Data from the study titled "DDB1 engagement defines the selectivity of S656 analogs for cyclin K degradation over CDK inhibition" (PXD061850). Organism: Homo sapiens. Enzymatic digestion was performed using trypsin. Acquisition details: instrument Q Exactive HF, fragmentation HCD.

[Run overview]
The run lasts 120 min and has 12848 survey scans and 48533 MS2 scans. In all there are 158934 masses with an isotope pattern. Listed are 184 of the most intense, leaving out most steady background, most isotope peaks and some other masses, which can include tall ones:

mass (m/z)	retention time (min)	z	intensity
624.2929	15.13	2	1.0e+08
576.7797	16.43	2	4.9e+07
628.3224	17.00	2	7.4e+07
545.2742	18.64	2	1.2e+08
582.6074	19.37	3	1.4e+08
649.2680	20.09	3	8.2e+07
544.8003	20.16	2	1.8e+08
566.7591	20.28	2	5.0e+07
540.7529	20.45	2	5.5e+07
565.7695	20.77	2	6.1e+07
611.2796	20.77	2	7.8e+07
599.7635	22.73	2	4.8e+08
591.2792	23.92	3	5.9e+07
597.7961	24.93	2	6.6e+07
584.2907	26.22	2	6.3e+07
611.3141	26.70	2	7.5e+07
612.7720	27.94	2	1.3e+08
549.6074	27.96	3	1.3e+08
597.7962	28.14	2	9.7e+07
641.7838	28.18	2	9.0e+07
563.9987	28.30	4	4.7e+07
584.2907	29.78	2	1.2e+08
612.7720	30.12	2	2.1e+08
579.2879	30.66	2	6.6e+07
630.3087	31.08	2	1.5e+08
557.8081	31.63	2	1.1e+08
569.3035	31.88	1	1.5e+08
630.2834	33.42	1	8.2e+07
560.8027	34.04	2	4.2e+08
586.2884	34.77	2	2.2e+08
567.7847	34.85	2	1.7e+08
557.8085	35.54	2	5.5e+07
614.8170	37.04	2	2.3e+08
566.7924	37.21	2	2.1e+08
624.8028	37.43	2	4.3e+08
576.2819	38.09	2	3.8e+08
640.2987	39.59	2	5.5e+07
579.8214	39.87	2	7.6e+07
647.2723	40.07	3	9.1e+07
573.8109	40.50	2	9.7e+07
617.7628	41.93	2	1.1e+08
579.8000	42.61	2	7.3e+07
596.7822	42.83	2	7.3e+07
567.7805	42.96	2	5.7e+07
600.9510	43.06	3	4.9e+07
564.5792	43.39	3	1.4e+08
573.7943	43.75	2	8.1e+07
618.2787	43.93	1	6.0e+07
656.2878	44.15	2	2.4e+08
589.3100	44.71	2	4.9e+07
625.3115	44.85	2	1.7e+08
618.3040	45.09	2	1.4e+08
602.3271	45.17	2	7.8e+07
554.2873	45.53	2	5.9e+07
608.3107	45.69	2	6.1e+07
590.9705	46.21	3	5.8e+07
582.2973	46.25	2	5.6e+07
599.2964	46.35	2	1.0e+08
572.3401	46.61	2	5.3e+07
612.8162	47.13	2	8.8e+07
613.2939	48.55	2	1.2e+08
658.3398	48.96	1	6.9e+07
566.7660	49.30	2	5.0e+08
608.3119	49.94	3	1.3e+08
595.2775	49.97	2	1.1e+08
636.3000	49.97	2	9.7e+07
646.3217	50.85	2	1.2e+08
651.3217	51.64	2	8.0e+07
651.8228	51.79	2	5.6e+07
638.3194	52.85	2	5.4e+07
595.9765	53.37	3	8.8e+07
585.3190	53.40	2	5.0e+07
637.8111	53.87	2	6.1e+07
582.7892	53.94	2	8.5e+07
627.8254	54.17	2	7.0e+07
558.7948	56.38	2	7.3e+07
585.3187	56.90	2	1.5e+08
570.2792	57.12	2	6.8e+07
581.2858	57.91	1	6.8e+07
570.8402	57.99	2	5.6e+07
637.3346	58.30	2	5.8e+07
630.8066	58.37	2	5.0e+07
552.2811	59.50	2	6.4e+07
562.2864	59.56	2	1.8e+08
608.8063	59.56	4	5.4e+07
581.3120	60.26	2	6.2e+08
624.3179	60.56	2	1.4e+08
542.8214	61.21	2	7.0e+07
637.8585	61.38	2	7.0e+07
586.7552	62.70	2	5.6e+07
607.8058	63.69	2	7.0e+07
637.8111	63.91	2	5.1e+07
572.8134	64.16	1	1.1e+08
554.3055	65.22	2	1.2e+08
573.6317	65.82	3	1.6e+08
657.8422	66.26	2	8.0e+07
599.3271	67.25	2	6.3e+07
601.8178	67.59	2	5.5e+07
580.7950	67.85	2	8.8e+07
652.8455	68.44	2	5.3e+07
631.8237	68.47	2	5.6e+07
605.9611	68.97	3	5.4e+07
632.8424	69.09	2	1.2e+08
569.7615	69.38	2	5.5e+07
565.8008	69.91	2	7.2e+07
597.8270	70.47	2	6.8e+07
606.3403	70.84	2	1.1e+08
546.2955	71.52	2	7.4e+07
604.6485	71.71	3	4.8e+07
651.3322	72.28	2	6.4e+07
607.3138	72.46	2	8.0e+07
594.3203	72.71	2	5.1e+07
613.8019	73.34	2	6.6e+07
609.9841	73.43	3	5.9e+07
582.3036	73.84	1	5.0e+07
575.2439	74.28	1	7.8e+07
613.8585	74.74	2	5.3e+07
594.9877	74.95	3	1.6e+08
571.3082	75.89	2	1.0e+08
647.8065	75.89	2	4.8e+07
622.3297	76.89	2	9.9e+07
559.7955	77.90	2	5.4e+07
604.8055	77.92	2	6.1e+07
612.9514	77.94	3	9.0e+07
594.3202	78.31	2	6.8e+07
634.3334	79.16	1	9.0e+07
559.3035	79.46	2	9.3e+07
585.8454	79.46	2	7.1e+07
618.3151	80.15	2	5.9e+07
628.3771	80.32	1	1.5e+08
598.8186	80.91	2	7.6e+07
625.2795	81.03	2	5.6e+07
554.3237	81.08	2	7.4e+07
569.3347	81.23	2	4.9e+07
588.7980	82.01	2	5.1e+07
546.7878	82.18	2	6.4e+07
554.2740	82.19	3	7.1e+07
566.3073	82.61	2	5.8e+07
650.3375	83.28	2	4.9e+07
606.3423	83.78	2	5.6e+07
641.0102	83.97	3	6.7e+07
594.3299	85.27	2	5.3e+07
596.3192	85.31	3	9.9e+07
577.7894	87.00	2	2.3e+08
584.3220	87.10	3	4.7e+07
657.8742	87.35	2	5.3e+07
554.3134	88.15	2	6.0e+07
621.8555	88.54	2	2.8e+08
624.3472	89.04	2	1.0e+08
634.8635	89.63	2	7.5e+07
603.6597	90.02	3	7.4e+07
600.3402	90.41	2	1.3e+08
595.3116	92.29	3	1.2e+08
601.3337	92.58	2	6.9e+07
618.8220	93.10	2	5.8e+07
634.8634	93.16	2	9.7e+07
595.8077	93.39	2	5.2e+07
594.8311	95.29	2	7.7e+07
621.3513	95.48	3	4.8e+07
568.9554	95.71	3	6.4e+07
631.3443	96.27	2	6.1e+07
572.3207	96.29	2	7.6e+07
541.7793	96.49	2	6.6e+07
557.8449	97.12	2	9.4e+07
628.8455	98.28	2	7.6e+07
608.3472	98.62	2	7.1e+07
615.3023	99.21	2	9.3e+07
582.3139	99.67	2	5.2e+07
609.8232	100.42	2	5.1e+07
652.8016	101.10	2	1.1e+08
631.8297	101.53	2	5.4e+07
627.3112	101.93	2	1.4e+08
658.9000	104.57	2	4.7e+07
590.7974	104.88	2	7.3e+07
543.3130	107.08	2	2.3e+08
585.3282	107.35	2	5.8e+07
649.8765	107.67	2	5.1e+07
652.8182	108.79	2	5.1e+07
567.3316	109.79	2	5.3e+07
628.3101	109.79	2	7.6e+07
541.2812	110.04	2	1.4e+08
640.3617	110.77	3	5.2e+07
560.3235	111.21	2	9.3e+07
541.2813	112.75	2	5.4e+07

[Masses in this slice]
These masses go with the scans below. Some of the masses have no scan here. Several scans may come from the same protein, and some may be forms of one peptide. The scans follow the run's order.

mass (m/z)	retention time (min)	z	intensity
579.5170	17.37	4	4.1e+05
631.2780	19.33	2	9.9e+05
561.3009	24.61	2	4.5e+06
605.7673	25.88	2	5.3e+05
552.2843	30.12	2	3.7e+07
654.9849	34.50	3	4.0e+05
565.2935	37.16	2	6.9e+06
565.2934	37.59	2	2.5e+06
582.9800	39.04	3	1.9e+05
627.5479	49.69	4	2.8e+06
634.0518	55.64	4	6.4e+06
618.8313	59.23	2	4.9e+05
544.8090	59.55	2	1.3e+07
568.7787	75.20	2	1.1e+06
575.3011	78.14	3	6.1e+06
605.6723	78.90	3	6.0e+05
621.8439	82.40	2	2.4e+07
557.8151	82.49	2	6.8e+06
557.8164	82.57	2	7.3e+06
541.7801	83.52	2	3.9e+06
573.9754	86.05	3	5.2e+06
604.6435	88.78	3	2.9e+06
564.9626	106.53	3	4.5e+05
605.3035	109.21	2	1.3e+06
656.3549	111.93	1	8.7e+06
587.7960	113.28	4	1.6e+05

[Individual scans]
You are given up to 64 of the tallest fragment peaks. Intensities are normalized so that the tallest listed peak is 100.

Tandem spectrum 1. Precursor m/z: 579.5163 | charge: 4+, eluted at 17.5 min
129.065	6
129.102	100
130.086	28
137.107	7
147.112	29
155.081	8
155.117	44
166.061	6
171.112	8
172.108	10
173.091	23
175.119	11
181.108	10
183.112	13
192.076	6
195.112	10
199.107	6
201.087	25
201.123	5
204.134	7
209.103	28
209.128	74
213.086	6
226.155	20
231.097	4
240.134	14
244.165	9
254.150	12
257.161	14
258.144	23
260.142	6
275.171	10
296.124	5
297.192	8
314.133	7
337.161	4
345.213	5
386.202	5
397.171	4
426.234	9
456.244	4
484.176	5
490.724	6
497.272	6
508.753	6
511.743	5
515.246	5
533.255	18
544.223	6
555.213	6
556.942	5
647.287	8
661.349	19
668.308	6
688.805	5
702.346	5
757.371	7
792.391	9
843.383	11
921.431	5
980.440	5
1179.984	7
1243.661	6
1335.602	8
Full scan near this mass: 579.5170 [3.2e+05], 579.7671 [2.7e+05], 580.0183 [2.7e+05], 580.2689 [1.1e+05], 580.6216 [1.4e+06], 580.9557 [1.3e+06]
Candidates:
1. [Delta:H(2)C(2)]-AKAEASSGDHPTDTEMKEEQK [85%]
Peaks accounted for:
- y1-H2O, 129.102
- b2-NH3, 209.128
- y1, 147.112
- y1-NH3, 130.086
- int AE, 201.087
- int AE-CO, 173.091
- y2-NH3, 258.144
- b2, 226.155
- y5, 661.349
- y4, 533.255
- y2-H2O, 257.161
- b5-H2O++, 240.134
- b9, 843.383
- y2, 275.171
- b4, 426.234
- y6, 792.391
- int PT-CO, 171.112
- b3, 297.192
- y11, 1335.602
- b13++, 647.287
- int PTD, 314.133
- y11++, 668.308
- int PTDTE, 544.223
- int PT, 199.107
- b10++, 490.724
- b5, 497.272
- int MK, 260.142
- int TE-H2O, 213.086
- y3-H2O, 386.202
- b14-H2O++, 688.805
- b10, 980.440
- int PTD-H2O, 296.124
- y8++, 511.743
- y7, 921.431
- y4-H2O, 515.246
- int TE, 231.097

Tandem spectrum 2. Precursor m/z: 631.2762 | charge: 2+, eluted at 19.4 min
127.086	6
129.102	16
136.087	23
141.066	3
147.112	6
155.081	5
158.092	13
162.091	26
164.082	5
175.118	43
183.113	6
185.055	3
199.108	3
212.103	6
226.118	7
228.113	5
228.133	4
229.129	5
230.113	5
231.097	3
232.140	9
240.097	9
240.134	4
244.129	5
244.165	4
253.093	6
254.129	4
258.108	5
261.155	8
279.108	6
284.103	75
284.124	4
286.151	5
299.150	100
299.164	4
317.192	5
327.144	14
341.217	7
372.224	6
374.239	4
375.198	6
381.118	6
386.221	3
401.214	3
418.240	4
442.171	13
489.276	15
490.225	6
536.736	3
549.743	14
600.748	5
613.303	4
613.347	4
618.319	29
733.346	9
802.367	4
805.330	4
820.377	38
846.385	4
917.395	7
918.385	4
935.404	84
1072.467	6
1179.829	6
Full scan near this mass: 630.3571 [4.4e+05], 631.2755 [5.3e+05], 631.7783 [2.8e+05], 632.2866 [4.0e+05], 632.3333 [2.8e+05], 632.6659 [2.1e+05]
Candidates:
1. [Delta:H(2)C(2)]-YHDSDEATAAR [90%]
Peaks accounted for:
- a2, 299.150
- y9, 935.404
- y1, 175.118
- y8, 820.377
- y6, 618.319
- a1, 162.091
- y5, 489.276
- b2, 327.144
- b3, 442.171
- y1-NH3, 158.092
- y7, 733.346
- int ATA-H2O, 226.118
- y9-H2O, 917.395
- y10, 1072.467
- int HD, 253.093
- int ATA, 244.129
- y3, 317.192
- y2-NH3, 229.129
- y8-H2O, 802.367
- y4, 418.240
- y9-NH3, 918.385
- y10++, 536.736
- y4-NH3, 401.214

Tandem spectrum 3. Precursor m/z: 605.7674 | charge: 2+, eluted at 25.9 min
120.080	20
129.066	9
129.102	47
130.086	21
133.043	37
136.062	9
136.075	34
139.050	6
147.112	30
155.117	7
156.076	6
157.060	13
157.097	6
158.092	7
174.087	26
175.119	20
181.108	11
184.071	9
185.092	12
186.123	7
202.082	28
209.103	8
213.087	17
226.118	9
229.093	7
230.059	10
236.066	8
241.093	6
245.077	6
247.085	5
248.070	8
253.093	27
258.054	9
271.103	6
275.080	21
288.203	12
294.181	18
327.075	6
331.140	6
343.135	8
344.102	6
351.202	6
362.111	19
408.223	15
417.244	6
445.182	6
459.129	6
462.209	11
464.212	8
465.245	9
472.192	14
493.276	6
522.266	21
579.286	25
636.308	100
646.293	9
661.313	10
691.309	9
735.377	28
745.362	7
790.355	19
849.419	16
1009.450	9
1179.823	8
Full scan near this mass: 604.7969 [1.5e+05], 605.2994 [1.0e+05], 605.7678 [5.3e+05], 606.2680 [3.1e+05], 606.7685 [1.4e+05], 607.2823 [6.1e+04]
Candidates:
1. NSC[Carbamidomethyl]NVGGGGGGFK [99%]
Peaks accounted for:
- y8, 636.308
- y1-H2O, 129.102
- imm C(cam), 133.043
- y1, 147.112
- b2, 202.082
- y9, 735.377
- a2, 174.087
- y7, 579.286
- y1-NH3, 130.086
- int C[Carbamidomethyl]N, 275.080
- y6, 522.266
- imm F, 120.080
- b3, 362.111
- y2, 294.181
- y10, 849.419
- y4, 408.223
- int SC[Carbamidomethyl]-H2O, 230.059
- y5, 465.245
- y11, 1009.450
- b2-H2O, 184.071
- int SC[Carbamidomethyl], 248.070
- int GGGG, 229.093
- b3-H2O, 344.102
- b4-NH3, 459.129
- y3, 351.202
- int VG, 157.097
- int C[Carbamidomethyl]N-CO, 247.085

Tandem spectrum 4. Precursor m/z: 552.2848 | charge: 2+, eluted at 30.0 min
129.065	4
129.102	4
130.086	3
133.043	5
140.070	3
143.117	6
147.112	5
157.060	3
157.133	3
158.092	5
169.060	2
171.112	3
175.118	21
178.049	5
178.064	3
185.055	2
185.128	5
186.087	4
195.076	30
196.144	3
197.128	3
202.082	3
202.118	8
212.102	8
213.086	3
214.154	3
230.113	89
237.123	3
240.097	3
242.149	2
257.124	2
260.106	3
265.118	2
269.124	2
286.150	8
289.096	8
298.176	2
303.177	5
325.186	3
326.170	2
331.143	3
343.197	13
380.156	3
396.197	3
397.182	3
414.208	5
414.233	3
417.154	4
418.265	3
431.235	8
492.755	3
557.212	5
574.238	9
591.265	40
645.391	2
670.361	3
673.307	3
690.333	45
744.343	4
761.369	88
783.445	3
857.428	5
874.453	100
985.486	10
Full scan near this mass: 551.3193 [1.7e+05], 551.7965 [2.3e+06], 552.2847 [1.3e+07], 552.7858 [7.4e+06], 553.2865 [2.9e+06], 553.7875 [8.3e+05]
Candidates:
1. TQLAVC[Carbamidomethyl]QQR [99%]
Peaks accounted for:
- y7, 874.453
- b2, 230.113
- y6, 761.369
- y5, 690.333
- y4, 591.265
- y1, 175.118
- b3, 343.197
- y8-NH3, 985.486
- y4-NH3, 574.238
- y2-NH3, 286.150
- b2-H2O, 212.102
- int C[Carbamidomethyl]Q, 289.096
- y3, 431.235
- a2, 202.118
- int AV-CO, 143.117
- y1-NH3, 158.092
- y2, 303.177
- int LA, 185.128
- imm C(cam), 133.043
- y7-NH3, 857.428
- y3-NH3, 414.208
- y6-NH3, 744.343
- int C[Carbamidomethyl]QQ, 417.154
- int LA-CO, 157.133
- int AV, 171.112
- int VC[Carbamidomethyl], 260.106
- y5-NH3, 673.307
- int QL-CO, 214.154
- b2-NH3, 213.086
- b4, 414.233
- b3-H2O, 325.186
- int AVC[Carbamidomethyl], 331.143
- int QQ, 257.124
- int QL, 242.149
- b3-NH3, 326.170

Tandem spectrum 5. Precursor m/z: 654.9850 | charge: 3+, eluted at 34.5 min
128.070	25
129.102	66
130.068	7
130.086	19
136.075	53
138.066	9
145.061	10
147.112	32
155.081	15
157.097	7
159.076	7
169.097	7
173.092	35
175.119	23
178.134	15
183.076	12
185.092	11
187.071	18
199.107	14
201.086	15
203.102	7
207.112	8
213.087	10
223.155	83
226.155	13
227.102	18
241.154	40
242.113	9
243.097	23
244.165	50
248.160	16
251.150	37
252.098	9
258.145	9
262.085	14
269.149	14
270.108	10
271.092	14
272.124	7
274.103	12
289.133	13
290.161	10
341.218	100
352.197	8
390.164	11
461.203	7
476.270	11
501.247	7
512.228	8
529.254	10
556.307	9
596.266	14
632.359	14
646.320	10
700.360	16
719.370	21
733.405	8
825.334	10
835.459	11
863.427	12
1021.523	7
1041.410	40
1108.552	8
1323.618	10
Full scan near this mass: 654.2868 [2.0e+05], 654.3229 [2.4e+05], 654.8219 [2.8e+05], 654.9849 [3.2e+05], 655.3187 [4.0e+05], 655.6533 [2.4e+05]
Candidates:
1. HITC[Carbamidomethyl]KPEYAYGSAGSPPK [99%]
Peaks accounted for:
- y3, 341.218
- a2, 223.155
- y1-H2O, 129.102
- imm Y, 136.075
- y2, 244.165
- b2, 251.150
- y1, 147.112
- b6-H2O, 719.370
- y1-NH3, 130.086
- y8, 700.360
- y2-H2O, 226.155
- y9, 863.427
- int PEY, 390.164
- y13, 1323.618
- int GSP, 242.113
- y6, 556.307
- b4, 512.228
- b3, 352.197
- int PEYA, 461.203

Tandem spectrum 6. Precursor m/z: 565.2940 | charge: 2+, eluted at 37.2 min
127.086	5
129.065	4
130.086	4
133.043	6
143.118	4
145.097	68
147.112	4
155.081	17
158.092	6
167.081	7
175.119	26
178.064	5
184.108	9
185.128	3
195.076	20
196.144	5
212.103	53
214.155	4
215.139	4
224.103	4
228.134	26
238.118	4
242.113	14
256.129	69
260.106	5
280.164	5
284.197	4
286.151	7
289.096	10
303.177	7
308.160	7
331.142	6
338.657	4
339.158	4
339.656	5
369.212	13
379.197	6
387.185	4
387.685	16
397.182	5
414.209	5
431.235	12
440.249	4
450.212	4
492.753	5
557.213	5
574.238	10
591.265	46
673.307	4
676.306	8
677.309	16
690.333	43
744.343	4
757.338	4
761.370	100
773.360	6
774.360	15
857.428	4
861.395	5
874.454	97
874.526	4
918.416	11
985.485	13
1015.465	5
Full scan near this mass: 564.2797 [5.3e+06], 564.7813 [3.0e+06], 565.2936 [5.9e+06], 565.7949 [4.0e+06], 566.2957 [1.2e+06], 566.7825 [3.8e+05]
Compared with scan 4, this peptide measures about 26.02 Da heavier. Recurring here: scan 4's y1, y2, y3, y4, y5, y6 and y7. Moved by the same mass: that scan's b2 to 256.129, b3 to 369.212, b4 to 440.249.
Candidates:
1. [Delta:H(2)C(2)]-TQLAVC[Carbamidomethyl]QQR [85%]
Peaks accounted for:
- y6, 761.370
- y7, 874.454
- b2, 256.129
- y4, 591.265
- y5, 690.333
- y1, 175.119
- a2, 228.134
- y8-NH3, 985.485
- b3, 369.212
- y3, 431.235
- y4-NH3, 574.238
- int C[Carbamidomethyl]Q, 289.096
- y2, 303.177
- y2-NH3, 286.151
- imm C(cam), 133.043
- int AVC[Carbamidomethyl], 331.142
- y1-NH3, 158.092
- y3-NH3, 414.209
- int VC[Carbamidomethyl], 260.106
- y7-NH3, 857.428
- y5-NH3, 673.307
- y6-NH3, 744.343
- b4, 440.249
- b2-H2O, 238.118
- int LAV, 284.197
- int LA, 185.128

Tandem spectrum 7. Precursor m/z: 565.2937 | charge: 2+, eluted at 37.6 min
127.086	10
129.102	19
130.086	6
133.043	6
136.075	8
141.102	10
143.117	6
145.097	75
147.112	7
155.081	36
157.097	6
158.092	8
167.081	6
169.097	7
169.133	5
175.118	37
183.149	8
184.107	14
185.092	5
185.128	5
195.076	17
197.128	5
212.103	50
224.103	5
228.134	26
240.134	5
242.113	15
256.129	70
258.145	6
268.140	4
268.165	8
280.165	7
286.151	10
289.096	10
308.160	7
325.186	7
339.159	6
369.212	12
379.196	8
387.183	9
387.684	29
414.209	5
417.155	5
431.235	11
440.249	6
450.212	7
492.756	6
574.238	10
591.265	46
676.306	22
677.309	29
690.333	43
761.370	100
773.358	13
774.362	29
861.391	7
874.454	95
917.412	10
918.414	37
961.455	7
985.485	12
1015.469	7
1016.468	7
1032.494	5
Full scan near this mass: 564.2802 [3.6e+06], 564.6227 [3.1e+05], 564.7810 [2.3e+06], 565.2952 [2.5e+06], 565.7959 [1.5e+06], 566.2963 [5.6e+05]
The same precursor as scan 6 and at about the same time. Shared peaks include that scan's b3, b4, y1, y3, y4, y5, y6 and y7.
Candidates:
1. [Delta:H(2)C(2)]-TQLAVC[Carbamidomethyl]QQR [85%]
Peaks accounted for:
- y6, 761.370
- y7, 874.454
- b2, 256.129
- y4, 591.265
- y5, 690.333
- y1, 175.118
- a2, 228.134
- y8-NH3, 985.485
- b3, 369.212
- y3, 431.235
- int C[Carbamidomethyl]Q, 289.096
- y4-NH3, 574.238
- y2-NH3, 286.151
- y1-NH3, 158.092
- imm C(cam), 133.043
- b4, 440.249
- int C[Carbamidomethyl]QQ, 417.155
- int LA, 185.128
- y3-NH3, 414.209

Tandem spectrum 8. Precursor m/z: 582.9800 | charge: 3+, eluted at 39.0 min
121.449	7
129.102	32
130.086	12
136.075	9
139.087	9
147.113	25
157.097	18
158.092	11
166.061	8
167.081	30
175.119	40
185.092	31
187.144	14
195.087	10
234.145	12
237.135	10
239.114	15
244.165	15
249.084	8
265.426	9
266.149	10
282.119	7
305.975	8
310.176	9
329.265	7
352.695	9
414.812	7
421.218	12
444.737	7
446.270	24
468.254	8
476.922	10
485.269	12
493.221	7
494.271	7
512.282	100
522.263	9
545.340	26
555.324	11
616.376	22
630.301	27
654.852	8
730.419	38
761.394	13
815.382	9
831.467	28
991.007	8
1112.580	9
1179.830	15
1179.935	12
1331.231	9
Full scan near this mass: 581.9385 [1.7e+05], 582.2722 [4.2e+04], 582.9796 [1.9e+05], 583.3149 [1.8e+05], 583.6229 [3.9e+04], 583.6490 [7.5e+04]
Candidates:
1. [Delta:H(2)C(2)]-ASVHTLSGHTNAVATVR [90%]
Peaks accounted for:
- y1, 175.119
- y7, 730.419
- b2, 185.092
- b2-H2O, 167.081
- y8, 831.467
- y5, 545.340
- y4, 446.270
- y6, 616.376
- a2, 157.097
- int HT, 239.114
- b8-H2O, 761.394
- b4, 421.218
- y1-NH3, 158.092
- b3-H2O, 266.149
- int GH, 195.087
- int VH, 237.135
- y11, 1112.580
- b5, 522.263
- y13-H2O++, 654.852
- a5, 494.271
- int SGH, 282.119

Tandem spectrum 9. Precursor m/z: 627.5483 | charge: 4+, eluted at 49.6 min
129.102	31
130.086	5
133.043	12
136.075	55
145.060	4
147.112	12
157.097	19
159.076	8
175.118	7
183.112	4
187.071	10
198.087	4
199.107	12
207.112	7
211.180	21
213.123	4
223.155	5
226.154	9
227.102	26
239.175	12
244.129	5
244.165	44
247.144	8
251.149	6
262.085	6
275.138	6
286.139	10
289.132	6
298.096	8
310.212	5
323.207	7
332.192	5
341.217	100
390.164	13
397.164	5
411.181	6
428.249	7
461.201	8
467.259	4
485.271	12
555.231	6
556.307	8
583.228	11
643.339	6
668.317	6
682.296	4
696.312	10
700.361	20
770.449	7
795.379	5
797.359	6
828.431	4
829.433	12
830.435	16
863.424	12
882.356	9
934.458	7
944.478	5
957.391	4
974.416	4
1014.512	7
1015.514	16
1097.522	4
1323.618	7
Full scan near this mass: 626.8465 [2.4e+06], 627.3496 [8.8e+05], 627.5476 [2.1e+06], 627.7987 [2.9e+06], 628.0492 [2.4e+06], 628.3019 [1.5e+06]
Relative to scan 5, the neutral mass is about 544.23 Da heavier. Recurring here: that scan's y1, y2, y3, y6, y8, y9 and y13. Shifted by that mass: that scan's b2 to 795.379 (b7 here).
Candidates:
1. VGEVC[Carbamidomethyl]HITC[Carbamidomethyl]KPEYAYGSAGSPPK [99%]
Peaks accounted for:
- y3, 341.217
- imm Y, 136.075
- y2, 244.165
- a2, 129.102
- int PE, 227.102
- y8, 700.361
- b2, 157.097
- int PEY, 390.164
- y5, 485.271
- int PE-CO, 199.107
- imm C(cam), 133.043
- y9, 863.424
- y1, 147.112
- int GE, 187.071
- b3, 286.139
- y2-H2O, 226.154
- y6, 556.307
- int C[Carbamidomethyl]H, 298.096
- int PEYA, 461.201
- int SA, 159.076
- y3-H2O, 323.207
- y10, 934.458
- y13, 1323.618
- y4, 428.249
- int C[Carbamidomethyl]K, 289.132
- int TC[Carbamidomethyl], 262.085
- y7, 643.339
- int C[Carbamidomethyl]HI, 411.181
- int HI, 251.149
- y1-NH3, 130.086
- b7, 795.379
- int HI-CO, 223.155
- int VC[Carbamidomethyl]H, 397.164
- b6, 682.296
- y11, 1097.522
- int GS, 145.060
- y5-H2O, 467.259

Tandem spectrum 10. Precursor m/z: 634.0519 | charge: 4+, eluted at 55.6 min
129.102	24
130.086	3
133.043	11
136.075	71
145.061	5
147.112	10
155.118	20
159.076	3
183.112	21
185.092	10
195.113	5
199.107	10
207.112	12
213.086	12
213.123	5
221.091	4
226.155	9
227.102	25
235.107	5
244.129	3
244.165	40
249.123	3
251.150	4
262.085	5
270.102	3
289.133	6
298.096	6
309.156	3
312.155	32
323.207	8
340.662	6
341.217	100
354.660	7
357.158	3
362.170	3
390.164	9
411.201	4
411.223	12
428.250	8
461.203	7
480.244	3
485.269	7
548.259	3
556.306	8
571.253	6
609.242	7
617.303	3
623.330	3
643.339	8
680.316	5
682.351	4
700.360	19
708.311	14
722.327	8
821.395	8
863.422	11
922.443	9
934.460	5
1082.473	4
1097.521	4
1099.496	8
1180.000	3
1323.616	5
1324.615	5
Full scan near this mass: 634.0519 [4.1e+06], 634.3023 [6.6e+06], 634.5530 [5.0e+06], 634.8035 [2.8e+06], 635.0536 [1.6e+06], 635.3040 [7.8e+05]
Compared with scan 9, the neutral mass is about 26.01 Da heavier. Shared peaks include scan 9's y5, y6, y7, y8, y9, y10, y11 and y13. Moved by the same mass: scan 9's b2 to 183.112, b3 to 312.155, b6 to 708.311, b7 to 821.395.
Candidates:
1. [Delta:H(2)C(2)]-VGEVC[Carbamidomethyl]HITC[Carbamidomethyl]KPEYAYGSAGSPPK [90%]
Peaks accounted for:
- y3, 341.217
- imm Y, 136.075
- y2, 244.165
- b3, 312.155
- int PE, 227.102
- y1-H2O, 129.102
- b2, 183.112
- a2, 155.118
- y8, 700.360
- b6, 708.311
- b4, 411.223
- int YA-CO, 207.112
- imm C(cam), 133.043
- y9, 863.422
- int PE-CO, 199.107
- y1, 147.112
- int SP, 185.092
- int PEY, 390.164
- b8, 922.443
- y2-H2O, 226.155
- y4, 428.250
- y7, 643.339
- b7, 821.395
- y3-H2O, 323.207
- y6, 556.306
- int PEYA, 461.203
- b6++, 354.660
- y5, 485.269
- int C[Carbamidomethyl]H, 298.096
- int C[Carbamidomethyl]K, 289.133
- b5, 571.253
- int TC[Carbamidomethyl], 262.085
- y10, 934.460
- int YA, 235.107
- y13 M+1, 1324.615
- y13, 1323.616
- a6, 680.316
- int GS, 145.061
- int PP, 195.113
- y8-H2O, 682.351
- int HI, 251.150
- b9, 1082.473
- int YG, 221.091
- b7++, 411.201
- y11, 1097.521
- int SA, 159.076
- y1-NH3, 130.086
- int C[Carbamidomethyl]H-CO, 270.102

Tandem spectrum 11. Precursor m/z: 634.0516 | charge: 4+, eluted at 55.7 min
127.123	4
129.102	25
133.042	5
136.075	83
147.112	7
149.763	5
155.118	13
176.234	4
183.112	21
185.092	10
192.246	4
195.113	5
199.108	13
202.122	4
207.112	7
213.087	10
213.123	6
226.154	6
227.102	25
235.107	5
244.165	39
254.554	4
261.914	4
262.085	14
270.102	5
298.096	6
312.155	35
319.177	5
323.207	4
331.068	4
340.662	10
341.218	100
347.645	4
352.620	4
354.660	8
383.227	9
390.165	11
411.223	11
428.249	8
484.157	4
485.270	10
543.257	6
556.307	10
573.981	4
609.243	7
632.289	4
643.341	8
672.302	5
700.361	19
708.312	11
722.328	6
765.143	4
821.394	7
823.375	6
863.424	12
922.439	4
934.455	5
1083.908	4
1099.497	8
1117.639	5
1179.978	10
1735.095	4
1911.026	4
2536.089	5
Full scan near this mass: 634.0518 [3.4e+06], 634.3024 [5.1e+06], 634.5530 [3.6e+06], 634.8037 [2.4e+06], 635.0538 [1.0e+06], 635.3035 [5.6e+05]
The same precursor as scan 10 and at about the same time. Recurring here: that scan's y3, y4, y5, y6, y7, y8, y9 and y10.
Candidates:
1. [Delta:H(2)C(2)]-VGEVC[Carbamidomethyl]HITC[Carbamidomethyl]KPEYAYGSAGSPPK [90%]
Peaks accounted for:
- y3, 341.218
- imm Y, 136.075
- y2, 244.165
- b3, 312.155
- int PE, 227.102
- y1-H2O, 129.102
- b2, 183.112
- y8, 700.361
- int TC[Carbamidomethyl], 262.085
- int PE-CO, 199.108
- a2, 155.118
- y9, 863.424
- b6, 708.312
- int PEY, 390.165
- b4, 411.223
- int SP, 185.092
- y5, 485.270
- y6, 556.307
- a4, 383.227
- y7, 643.341
- b6++, 354.660
- y4, 428.249
- b7, 821.394
- int YA-CO, 207.112
- y1, 147.112
- int C[Carbamidomethyl]H, 298.096
- y2-H2O, 226.154
- imm C(cam), 133.042
- int C[Carbamidomethyl]H-CO, 270.102
- int PP, 195.113
- y10, 934.455
- int YA, 235.107
- b8, 922.439
- y3-H2O, 323.207

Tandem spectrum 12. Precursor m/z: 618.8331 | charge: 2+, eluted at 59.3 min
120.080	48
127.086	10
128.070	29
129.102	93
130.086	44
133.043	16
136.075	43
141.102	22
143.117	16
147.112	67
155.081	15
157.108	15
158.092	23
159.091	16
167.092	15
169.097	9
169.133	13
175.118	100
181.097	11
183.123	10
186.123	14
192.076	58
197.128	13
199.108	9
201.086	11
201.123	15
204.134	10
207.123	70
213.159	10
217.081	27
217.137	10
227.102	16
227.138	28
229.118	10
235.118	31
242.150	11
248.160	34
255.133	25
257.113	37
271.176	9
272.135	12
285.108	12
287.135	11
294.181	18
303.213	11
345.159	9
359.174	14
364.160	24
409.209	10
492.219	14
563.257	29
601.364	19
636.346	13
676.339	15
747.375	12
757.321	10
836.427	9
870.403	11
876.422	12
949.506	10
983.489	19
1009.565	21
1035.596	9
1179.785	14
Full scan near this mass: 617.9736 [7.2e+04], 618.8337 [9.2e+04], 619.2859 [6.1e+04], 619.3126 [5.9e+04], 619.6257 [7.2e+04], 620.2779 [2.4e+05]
Candidates:
1. [Delta:H(2)C(2)]-AHEQALAELTK [85%]
Peaks accounted for:
- y1-H2O, 129.102
- a2, 207.123
- y1, 147.112
- y1-NH3, 130.086
- y2, 248.160
- b2, 235.118
- b5, 563.257
- b3, 364.160
- b6, 676.339
- b4, 492.219
- b8, 876.422
- b7, 747.375

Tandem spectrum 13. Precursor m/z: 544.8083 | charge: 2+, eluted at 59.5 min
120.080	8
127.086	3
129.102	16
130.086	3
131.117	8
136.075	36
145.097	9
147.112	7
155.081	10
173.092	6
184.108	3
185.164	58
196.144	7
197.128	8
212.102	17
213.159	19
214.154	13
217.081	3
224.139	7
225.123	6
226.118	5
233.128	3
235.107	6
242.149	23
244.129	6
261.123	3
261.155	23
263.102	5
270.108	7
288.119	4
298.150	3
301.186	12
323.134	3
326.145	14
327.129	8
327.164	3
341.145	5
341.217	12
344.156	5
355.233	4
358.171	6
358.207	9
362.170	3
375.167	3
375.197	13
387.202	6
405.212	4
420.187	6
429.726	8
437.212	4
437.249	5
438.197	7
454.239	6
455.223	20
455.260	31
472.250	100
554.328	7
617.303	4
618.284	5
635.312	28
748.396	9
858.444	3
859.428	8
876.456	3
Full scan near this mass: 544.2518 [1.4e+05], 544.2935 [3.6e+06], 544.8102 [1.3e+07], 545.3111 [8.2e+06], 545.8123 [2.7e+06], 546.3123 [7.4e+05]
Candidates:
1. VLQLYPNNK [99%]
Peaks accounted for:
- y4, 472.250
- a2, 185.164
- imm Y, 136.075
- y5, 635.312
- y2, 261.155
- int LQ, 242.149
- y4-NH3, 455.223
- b2, 213.159
- int PN, 212.102
- y1-H2O, 129.102
- int PNN, 326.145
- y3, 375.197
- int LQ-CO, 214.154
- b3, 341.217
- y6, 748.396
- y7-NH3, 859.428
- y1, 147.112
- y3-NH3, 358.171
- y2-NH3, 244.129
- y4-H2O, 454.239
- y5-NH3, 618.284
- int QLY, 405.212
- int LQL, 355.233
- y1-NH3, 130.086
- y7, 876.456
- int YP-CO, 233.128
- int PN-CO, 184.108
- int YPN, 375.167
- int YP, 261.123
Apparently also in the isolation window: ATDFVVPGPGK (2+), giving b2 173.092, b3 288.119, y3 301.186, y4 358.207, y5 455.260, y6 554.328

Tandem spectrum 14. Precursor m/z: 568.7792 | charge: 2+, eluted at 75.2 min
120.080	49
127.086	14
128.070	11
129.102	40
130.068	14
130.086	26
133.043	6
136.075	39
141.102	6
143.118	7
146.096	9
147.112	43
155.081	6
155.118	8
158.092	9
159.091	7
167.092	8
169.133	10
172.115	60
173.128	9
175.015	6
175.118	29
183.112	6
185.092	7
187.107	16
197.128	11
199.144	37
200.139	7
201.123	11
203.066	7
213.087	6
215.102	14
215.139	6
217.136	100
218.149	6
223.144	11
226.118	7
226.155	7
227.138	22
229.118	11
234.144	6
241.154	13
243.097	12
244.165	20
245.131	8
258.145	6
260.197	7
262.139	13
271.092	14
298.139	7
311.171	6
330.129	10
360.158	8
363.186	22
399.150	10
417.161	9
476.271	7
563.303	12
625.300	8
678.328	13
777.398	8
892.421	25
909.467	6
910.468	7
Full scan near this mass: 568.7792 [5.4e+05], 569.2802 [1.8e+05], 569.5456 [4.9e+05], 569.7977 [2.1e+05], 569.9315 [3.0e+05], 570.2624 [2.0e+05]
Candidates:
1. MIDVDSLTDK [99%]
Peaks accounted for:
- a2, 217.136
- y1, 147.112
- y1-H2O, 129.102
- y1-NH3, 130.086
- y8, 892.421
- y3, 363.186
- y2, 262.139
- y6, 678.328
- y5, 563.303
- int DVD, 330.129
- int DVDS, 417.161
- b3, 360.158
- b2, 245.131
- y7, 777.398
- y4, 476.271

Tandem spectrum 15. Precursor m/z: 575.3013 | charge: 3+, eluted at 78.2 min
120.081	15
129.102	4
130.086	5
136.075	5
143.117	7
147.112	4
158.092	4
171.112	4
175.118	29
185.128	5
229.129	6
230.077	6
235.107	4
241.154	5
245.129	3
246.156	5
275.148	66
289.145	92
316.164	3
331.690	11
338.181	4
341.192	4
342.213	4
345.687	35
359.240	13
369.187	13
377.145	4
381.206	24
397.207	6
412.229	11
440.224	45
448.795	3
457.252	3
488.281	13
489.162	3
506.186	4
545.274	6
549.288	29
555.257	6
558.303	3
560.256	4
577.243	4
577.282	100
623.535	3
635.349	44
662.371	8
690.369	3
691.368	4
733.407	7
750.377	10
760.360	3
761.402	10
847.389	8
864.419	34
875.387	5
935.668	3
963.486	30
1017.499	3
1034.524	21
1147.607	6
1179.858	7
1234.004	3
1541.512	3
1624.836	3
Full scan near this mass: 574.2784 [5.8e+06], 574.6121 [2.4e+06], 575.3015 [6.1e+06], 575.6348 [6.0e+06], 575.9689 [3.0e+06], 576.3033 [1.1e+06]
Candidates:
1. [Delta:H(2)C(2)]-RGEAHLAVNDFELAR [85%]
Peaks accounted for:
- b5, 577.282
- b5++, 289.145
- b4, 440.224
- y5, 635.349
- b6++, 345.687
- y7, 864.419
- y8, 963.486
- a5, 549.288
- y1, 175.118
- b7++, 381.206
- y9, 1034.524
- imm F, 120.081
- b3, 369.187
- y4, 488.281
- y3, 359.240
- a4, 412.229
- y6, 750.377
- b7, 761.402
- a6, 662.371
- y7-NH3, 847.389
- int AV-CO, 143.117
- a7, 733.407
- int ND, 230.077
- b10++, 545.274
- y10, 1147.607
- y2-NH3, 229.129
- y2, 246.156
- int LA, 185.128
- a3, 341.192
- int AV, 171.112
- b5-NH3, 560.256
- y3-NH3, 342.213
- int NDF, 377.145
- y1-NH3, 158.092
- int NDFE, 506.186
- b6, 690.369
- y9-NH3, 1017.499

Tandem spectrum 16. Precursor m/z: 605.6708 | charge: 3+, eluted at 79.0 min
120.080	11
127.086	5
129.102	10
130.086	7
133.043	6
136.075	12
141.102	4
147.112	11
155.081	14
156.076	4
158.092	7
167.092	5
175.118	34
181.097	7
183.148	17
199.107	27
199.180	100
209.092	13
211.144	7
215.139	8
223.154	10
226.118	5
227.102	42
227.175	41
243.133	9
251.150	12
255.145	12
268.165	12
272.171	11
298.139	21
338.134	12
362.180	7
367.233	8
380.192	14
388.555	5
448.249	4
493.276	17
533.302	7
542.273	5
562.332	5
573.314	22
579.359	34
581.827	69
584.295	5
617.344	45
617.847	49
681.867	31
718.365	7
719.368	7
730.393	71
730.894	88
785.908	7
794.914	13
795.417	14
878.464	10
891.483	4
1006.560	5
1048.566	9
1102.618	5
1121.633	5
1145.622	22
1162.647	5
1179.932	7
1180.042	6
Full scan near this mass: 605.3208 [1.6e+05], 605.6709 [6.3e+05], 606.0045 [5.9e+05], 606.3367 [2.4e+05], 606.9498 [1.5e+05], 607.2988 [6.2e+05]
Candidates:
1. LLEPEAPGLC[Carbamidomethyl]RPPLPR [99%]
Peaks accounted for:
- a2, 199.180
- y13++ M+1, 730.894
- y13++, 730.393
- y10++, 581.827
- y11++ M+1, 617.847
- y11++, 617.344
- int EP, 227.102
- b2, 227.175
- y5, 579.359
- y1, 175.118
- y12++, 681.867
- int EP-CO, 199.107
- y10-NH3++, 573.314
- y10-NH3, 1145.622
- int PEA, 298.139
- int PL-CO, 183.148
- y14++ M+1, 795.417
- int PG, 155.081
- int EP-H2O, 209.092
- y14++, 794.914
- int PGL, 268.165
- y2-NH3, 255.145
- y2, 272.171
- y7-NH3, 878.464
- int LE, 243.133
- y9-NH3, 1048.566
- int LE-CO, 215.139
- y9++, 533.302
- y14-H2O++, 785.908
- y1-NH3, 158.092
- int PL, 211.144
- imm C(cam), 133.043
- y5-NH3, 562.332
- int PGLC[Carbamidomethyl]R, 584.295
- int PG-CO, 127.086
- int APG, 226.118
- y10, 1162.647
- y7++, 448.249

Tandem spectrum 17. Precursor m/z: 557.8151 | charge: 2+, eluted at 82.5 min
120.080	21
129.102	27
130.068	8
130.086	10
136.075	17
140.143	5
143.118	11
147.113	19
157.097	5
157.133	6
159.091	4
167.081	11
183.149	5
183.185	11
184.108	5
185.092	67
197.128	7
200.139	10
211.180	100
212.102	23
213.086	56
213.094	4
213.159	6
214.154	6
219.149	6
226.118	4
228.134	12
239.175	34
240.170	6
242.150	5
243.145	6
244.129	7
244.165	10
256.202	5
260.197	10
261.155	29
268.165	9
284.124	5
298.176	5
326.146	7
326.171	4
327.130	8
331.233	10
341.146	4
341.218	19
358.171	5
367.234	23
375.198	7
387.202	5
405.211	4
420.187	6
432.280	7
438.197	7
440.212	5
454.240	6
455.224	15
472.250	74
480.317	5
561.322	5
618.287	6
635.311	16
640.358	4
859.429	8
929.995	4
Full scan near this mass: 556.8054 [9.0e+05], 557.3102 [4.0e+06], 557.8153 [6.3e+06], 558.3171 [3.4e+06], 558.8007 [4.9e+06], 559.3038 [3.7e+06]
Compared with scan 13, the neutral mass is about 26.01 Da heavier. Recurring here: scan 13's y1, y2, y3, y4 and y5. Shifted by that mass: that scan's b2 to 239.175, b3 to 367.234.
Candidates:
1. [Delta:H(2)C(2)]-VLQLYPNNK [90%]
Peaks accounted for:
- a2, 211.180
- y4, 472.250
- b2, 239.175
- y2, 261.155
- y1-H2O, 129.102
- int PN, 212.102
- b3, 367.234
- y1, 147.113
- imm Y, 136.075
- y5, 635.311
- y4-NH3, 455.224
- y1-NH3, 130.086
- y7-NH3, 859.429
- y3, 375.198
- int PNN, 326.146
- y2-NH3, 244.129
- y4-H2O, 454.240
- y5-NH3, 618.287
- int LQ-CO, 214.154
- y2-H2O, 243.145
- int PN-CO, 184.108
- int LQ, 242.150
- y3-NH3, 358.171
- b4, 480.317
- int QLY, 405.211

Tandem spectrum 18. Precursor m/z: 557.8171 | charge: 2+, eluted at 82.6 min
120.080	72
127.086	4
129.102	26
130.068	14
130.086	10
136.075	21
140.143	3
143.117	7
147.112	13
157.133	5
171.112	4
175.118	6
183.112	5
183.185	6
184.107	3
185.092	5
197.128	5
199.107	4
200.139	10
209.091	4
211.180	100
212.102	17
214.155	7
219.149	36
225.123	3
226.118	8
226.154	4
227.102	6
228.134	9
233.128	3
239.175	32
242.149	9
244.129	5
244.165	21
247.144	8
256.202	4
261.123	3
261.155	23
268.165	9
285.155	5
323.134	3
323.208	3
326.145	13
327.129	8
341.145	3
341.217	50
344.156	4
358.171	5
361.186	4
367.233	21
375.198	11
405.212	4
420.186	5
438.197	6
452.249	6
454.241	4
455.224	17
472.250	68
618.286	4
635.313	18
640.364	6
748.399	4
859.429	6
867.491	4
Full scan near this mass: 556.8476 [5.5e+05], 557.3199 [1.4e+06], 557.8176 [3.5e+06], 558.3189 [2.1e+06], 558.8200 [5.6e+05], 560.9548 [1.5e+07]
The same precursor as scan 17 and at about the same time. Shared peaks include that scan's b2, b3, y1, y2, y3, y4 and y5.
Candidates:
1. [Delta:H(2)C(2)]-VLQLYPNNK [90%]
Peaks accounted for:
- a2, 211.180
- y4, 472.250
- b2, 239.175
- y1-H2O, 129.102
- y2, 261.155
- b3, 367.233
- imm Y, 136.075
- y5, 635.313
- y4-NH3, 455.224
- int PN, 212.102
- y1, 147.112
- int PNN, 326.145
- y3, 375.198
- y1-NH3, 130.086
- int LQ, 242.149
- int LQ-CO, 214.155
- y7-NH3, 859.429
- y2-NH3, 244.129
- y3-NH3, 358.171
- y5-NH3, 618.286
- y6, 748.399
- y4-H2O, 454.241
- int QLY, 405.212
- int YP, 261.123
- int PN-CO, 184.107
- int YP-CO, 233.128

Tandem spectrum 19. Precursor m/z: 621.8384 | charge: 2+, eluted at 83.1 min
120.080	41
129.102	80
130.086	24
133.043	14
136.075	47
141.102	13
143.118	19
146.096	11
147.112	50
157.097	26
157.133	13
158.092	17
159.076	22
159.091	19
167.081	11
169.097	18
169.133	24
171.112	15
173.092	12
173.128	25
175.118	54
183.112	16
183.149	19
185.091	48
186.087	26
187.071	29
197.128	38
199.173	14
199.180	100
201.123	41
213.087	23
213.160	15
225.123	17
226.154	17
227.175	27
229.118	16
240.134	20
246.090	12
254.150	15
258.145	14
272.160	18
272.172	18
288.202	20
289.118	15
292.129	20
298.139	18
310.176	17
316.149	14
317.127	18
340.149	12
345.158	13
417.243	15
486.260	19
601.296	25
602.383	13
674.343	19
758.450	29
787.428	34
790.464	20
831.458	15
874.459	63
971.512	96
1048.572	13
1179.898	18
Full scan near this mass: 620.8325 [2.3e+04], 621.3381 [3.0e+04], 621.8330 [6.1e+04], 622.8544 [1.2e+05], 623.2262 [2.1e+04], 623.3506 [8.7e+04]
Candidates:
1. ASLPSIQEELR [99%]
Peaks accounted for:
- y8, 971.512
- y7, 874.459
- y1, 175.118
- y6, 787.428
- b2, 159.076
- y2, 288.202
- y5, 674.343
- y8++, 486.260
- b3, 272.160
- y1-NH3, 158.092
- b3-H2O, 254.150
- y3, 417.243

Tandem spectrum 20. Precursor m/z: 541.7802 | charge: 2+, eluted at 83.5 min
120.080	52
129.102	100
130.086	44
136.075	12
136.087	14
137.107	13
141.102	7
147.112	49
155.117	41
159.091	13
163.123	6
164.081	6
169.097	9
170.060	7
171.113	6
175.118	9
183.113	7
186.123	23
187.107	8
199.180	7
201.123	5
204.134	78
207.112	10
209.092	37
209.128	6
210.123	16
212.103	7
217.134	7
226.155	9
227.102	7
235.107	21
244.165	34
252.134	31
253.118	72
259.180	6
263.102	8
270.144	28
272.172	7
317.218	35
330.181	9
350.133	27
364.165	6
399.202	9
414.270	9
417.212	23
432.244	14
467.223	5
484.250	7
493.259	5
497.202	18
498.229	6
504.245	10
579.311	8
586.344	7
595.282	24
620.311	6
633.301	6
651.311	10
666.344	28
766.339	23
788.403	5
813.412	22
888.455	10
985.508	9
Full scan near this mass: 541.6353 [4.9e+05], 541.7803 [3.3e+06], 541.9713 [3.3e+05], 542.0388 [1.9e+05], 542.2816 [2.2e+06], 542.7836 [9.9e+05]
Candidates:
1. [Delta:H(2)C(2)]-DKFSFDLGK [90%]
Peaks accounted for:
- y1-H2O, 129.102
- y2, 204.134
- b2-NH3, 253.118
- imm F, 120.080
- y1, 147.112
- y1-NH3, 130.086
- y3, 317.218
- b2-H2O, 252.134
- y6, 666.344
- b2, 270.144
- int SFD, 350.133
- y2-H2O, 186.123
- b3, 417.212
- b6, 766.339
- y7, 813.412
- int FS, 235.107
- int FSFD, 497.202
- y4, 432.244
- b5, 651.311
- b4, 504.245
- int FS-CO, 207.112
- b3-H2O, 399.202
- y2-NH3, 187.107
- int FD, 263.102
- y5, 579.311
- b5-H2O, 633.301
- int LG, 171.113

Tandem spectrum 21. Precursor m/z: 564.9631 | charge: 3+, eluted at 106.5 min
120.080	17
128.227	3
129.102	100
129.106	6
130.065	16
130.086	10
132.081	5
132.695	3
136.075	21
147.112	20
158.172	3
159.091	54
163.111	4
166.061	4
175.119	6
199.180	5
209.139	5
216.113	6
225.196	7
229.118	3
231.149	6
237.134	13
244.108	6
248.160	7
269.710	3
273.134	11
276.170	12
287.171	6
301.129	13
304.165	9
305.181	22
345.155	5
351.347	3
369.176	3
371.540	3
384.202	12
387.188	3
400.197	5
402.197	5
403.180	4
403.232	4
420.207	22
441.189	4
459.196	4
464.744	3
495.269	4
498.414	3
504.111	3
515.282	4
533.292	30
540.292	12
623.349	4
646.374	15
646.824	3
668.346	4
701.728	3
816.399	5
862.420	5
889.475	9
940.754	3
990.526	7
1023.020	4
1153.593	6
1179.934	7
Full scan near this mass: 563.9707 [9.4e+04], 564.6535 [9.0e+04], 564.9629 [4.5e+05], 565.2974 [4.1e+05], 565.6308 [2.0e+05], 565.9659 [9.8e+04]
Candidates:
1. [Carbamidomethyl]-VFVHYTGWLLDGTK [70%]
Peaks accounted for:
- a1, 129.102
- imm W, 159.091
- y5, 533.292
- y4, 420.207
- y3, 305.181
- imm Y, 136.075
- y1, 147.112
- imm F, 120.080
- y6, 646.374
- int HY, 301.129
- int VH, 237.134
- int FVH, 384.202
- a2, 276.170
- b4, 540.292
- int HY-CO, 273.134
- y1-NH3, 130.086
- b2, 304.165
- y8, 889.475
- y9, 990.526
- y2, 248.160
- int GW-CO, 216.113
- y3-H2O, 287.171
- y10, 1153.593
- int GW, 244.108
- y4-H2O, 402.197
- int VHY, 400.197
- int TGW, 345.155
- int VH-CO, 209.139
- int HYTG, 459.196
- b3, 403.232
- y4-NH3, 403.180
- y5-H2O, 515.282
- int LDGT, 387.188
- int LD, 229.118

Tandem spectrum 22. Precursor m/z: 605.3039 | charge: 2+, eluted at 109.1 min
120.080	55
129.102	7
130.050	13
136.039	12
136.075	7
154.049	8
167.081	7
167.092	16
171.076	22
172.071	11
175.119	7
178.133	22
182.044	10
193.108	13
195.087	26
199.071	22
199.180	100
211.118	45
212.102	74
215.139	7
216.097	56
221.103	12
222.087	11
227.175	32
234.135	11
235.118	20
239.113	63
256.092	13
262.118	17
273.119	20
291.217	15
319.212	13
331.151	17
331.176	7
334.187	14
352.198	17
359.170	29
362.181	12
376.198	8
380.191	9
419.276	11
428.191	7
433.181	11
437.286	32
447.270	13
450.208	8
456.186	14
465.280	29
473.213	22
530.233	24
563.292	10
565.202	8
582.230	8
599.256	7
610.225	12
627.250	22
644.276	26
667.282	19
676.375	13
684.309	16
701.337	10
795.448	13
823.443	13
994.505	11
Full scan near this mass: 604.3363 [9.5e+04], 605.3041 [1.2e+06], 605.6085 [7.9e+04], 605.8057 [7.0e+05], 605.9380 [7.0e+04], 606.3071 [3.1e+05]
Candidates: no confident match

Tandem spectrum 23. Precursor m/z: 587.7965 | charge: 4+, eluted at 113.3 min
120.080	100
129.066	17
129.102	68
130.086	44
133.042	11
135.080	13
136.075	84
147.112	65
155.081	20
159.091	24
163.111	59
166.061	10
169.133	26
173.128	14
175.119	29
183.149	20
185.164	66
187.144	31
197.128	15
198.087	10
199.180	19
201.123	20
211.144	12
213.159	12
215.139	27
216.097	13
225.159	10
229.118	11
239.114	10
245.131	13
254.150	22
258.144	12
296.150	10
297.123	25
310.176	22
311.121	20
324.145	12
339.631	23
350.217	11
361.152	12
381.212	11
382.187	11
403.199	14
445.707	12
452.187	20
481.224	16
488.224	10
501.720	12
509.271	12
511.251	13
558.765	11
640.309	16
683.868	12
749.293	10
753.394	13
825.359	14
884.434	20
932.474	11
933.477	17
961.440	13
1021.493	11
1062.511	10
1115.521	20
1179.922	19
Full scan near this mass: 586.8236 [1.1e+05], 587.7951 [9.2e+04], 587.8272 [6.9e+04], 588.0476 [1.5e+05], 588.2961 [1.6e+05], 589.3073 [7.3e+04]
Candidates:
1. LVHWC[Carbamidomethyl]HGAPGVIHMLMQAYK [99%]
Peaks accounted for:
- imm Y, 136.075
- y1-H2O, 129.102
- a2, 185.164
- y1, 147.112
- y1-NH3, 130.086
- imm W, 159.091
- y2, 310.176
- int PGV, 254.150
- y7, 884.434
- b10, 1115.521
- b8++, 481.224
- y5, 640.309
- b8, 961.440
- y6, 753.394
- y8++, 511.251
- b2, 213.159
- b7++, 445.707
- y4, 509.271
- y8, 1021.493
- imm C(cam), 133.042
- y3, 381.212
- b3, 350.217
- int IHM, 382.187

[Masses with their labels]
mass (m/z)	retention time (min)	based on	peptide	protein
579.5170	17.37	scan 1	[Delta:H(2)C(2)]-AKAEASSGDHPTDTEMKEEQK	FKBP4
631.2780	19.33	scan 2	[Delta:H(2)C(2)]-YHDSDEATAAR	DCTD
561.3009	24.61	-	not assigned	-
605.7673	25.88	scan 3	NSC[Carbamidomethyl]NVGGGGGGFK	MEPCE
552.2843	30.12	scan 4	TQLAVC[Carbamidomethyl]QQR	FKBP4
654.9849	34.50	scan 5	HITC[Carbamidomethyl]KPEYAYGSAGSPPK	FKBP4
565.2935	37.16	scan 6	[Delta:H(2)C(2)]-TQLAVC[Carbamidomethyl]QQR	FKBP4
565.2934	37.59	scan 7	[Delta:H(2)C(2)]-TQLAVC[Carbamidomethyl]QQR	FKBP4
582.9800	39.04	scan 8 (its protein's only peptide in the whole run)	[Delta:H(2)C(2)]-ASVHTLSGHTNAVATVR	PLRG1 (rests on one peptide)
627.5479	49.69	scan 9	VGEVC[Carbamidomethyl]HITC[Carbamidomethyl]KPEYAYGSAGSPPK	FKBP4
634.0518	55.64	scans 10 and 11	[Delta:H(2)C(2)]-VGEVC[Carbamidomethyl]HITC[Carbamidomethyl]KPEYAYGSAGSPPK	FKBP4
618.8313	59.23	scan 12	[Delta:H(2)C(2)]-AHEQALAELTK	SKIC2
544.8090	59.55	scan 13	VLQLYPNNK	FKBP4
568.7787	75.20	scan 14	MIDVDSLTDK	XPNPEP1
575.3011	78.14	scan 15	[Delta:H(2)C(2)]-RGEAHLAVNDFELAR	FKBP4
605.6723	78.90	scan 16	LLEPEAPGLC[Carbamidomethyl]RPPLPR	AFDN
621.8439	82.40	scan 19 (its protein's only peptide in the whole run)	ASLPSIQEELR	GON4L (or a close relative) (rests on one peptide)
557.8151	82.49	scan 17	[Delta:H(2)C(2)]-VLQLYPNNK	FKBP4
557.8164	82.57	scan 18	[Delta:H(2)C(2)]-VLQLYPNNK	FKBP4
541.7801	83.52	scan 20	[Delta:H(2)C(2)]-DKFSFDLGK	FKBP4
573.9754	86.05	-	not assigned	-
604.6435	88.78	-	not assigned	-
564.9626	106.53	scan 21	[Carbamidomethyl]-VFVHYTGWLLDGTK (uncertain)	FKBP4, if the peptide is right
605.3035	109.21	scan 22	not assigned	-
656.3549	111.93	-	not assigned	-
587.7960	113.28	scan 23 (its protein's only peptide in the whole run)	LVHWC[Carbamidomethyl]HGAPGVIHMLMQAYK	LANCL2 (rests on one peptide)

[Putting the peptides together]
- Scans 1, 4, 5, 6, 7, 9, 10, 11, 13, 15, 17, 18 and 20: 7 peptides of Peptidyl-prolyl cis-trans isomerase FKBP4 (FKBP4, Q02790). These scans cover residues 75-83, 99-121, 359-373, 379-387, 391-399 and 425-445 of its 459 residues. Scan 21 may belong here too.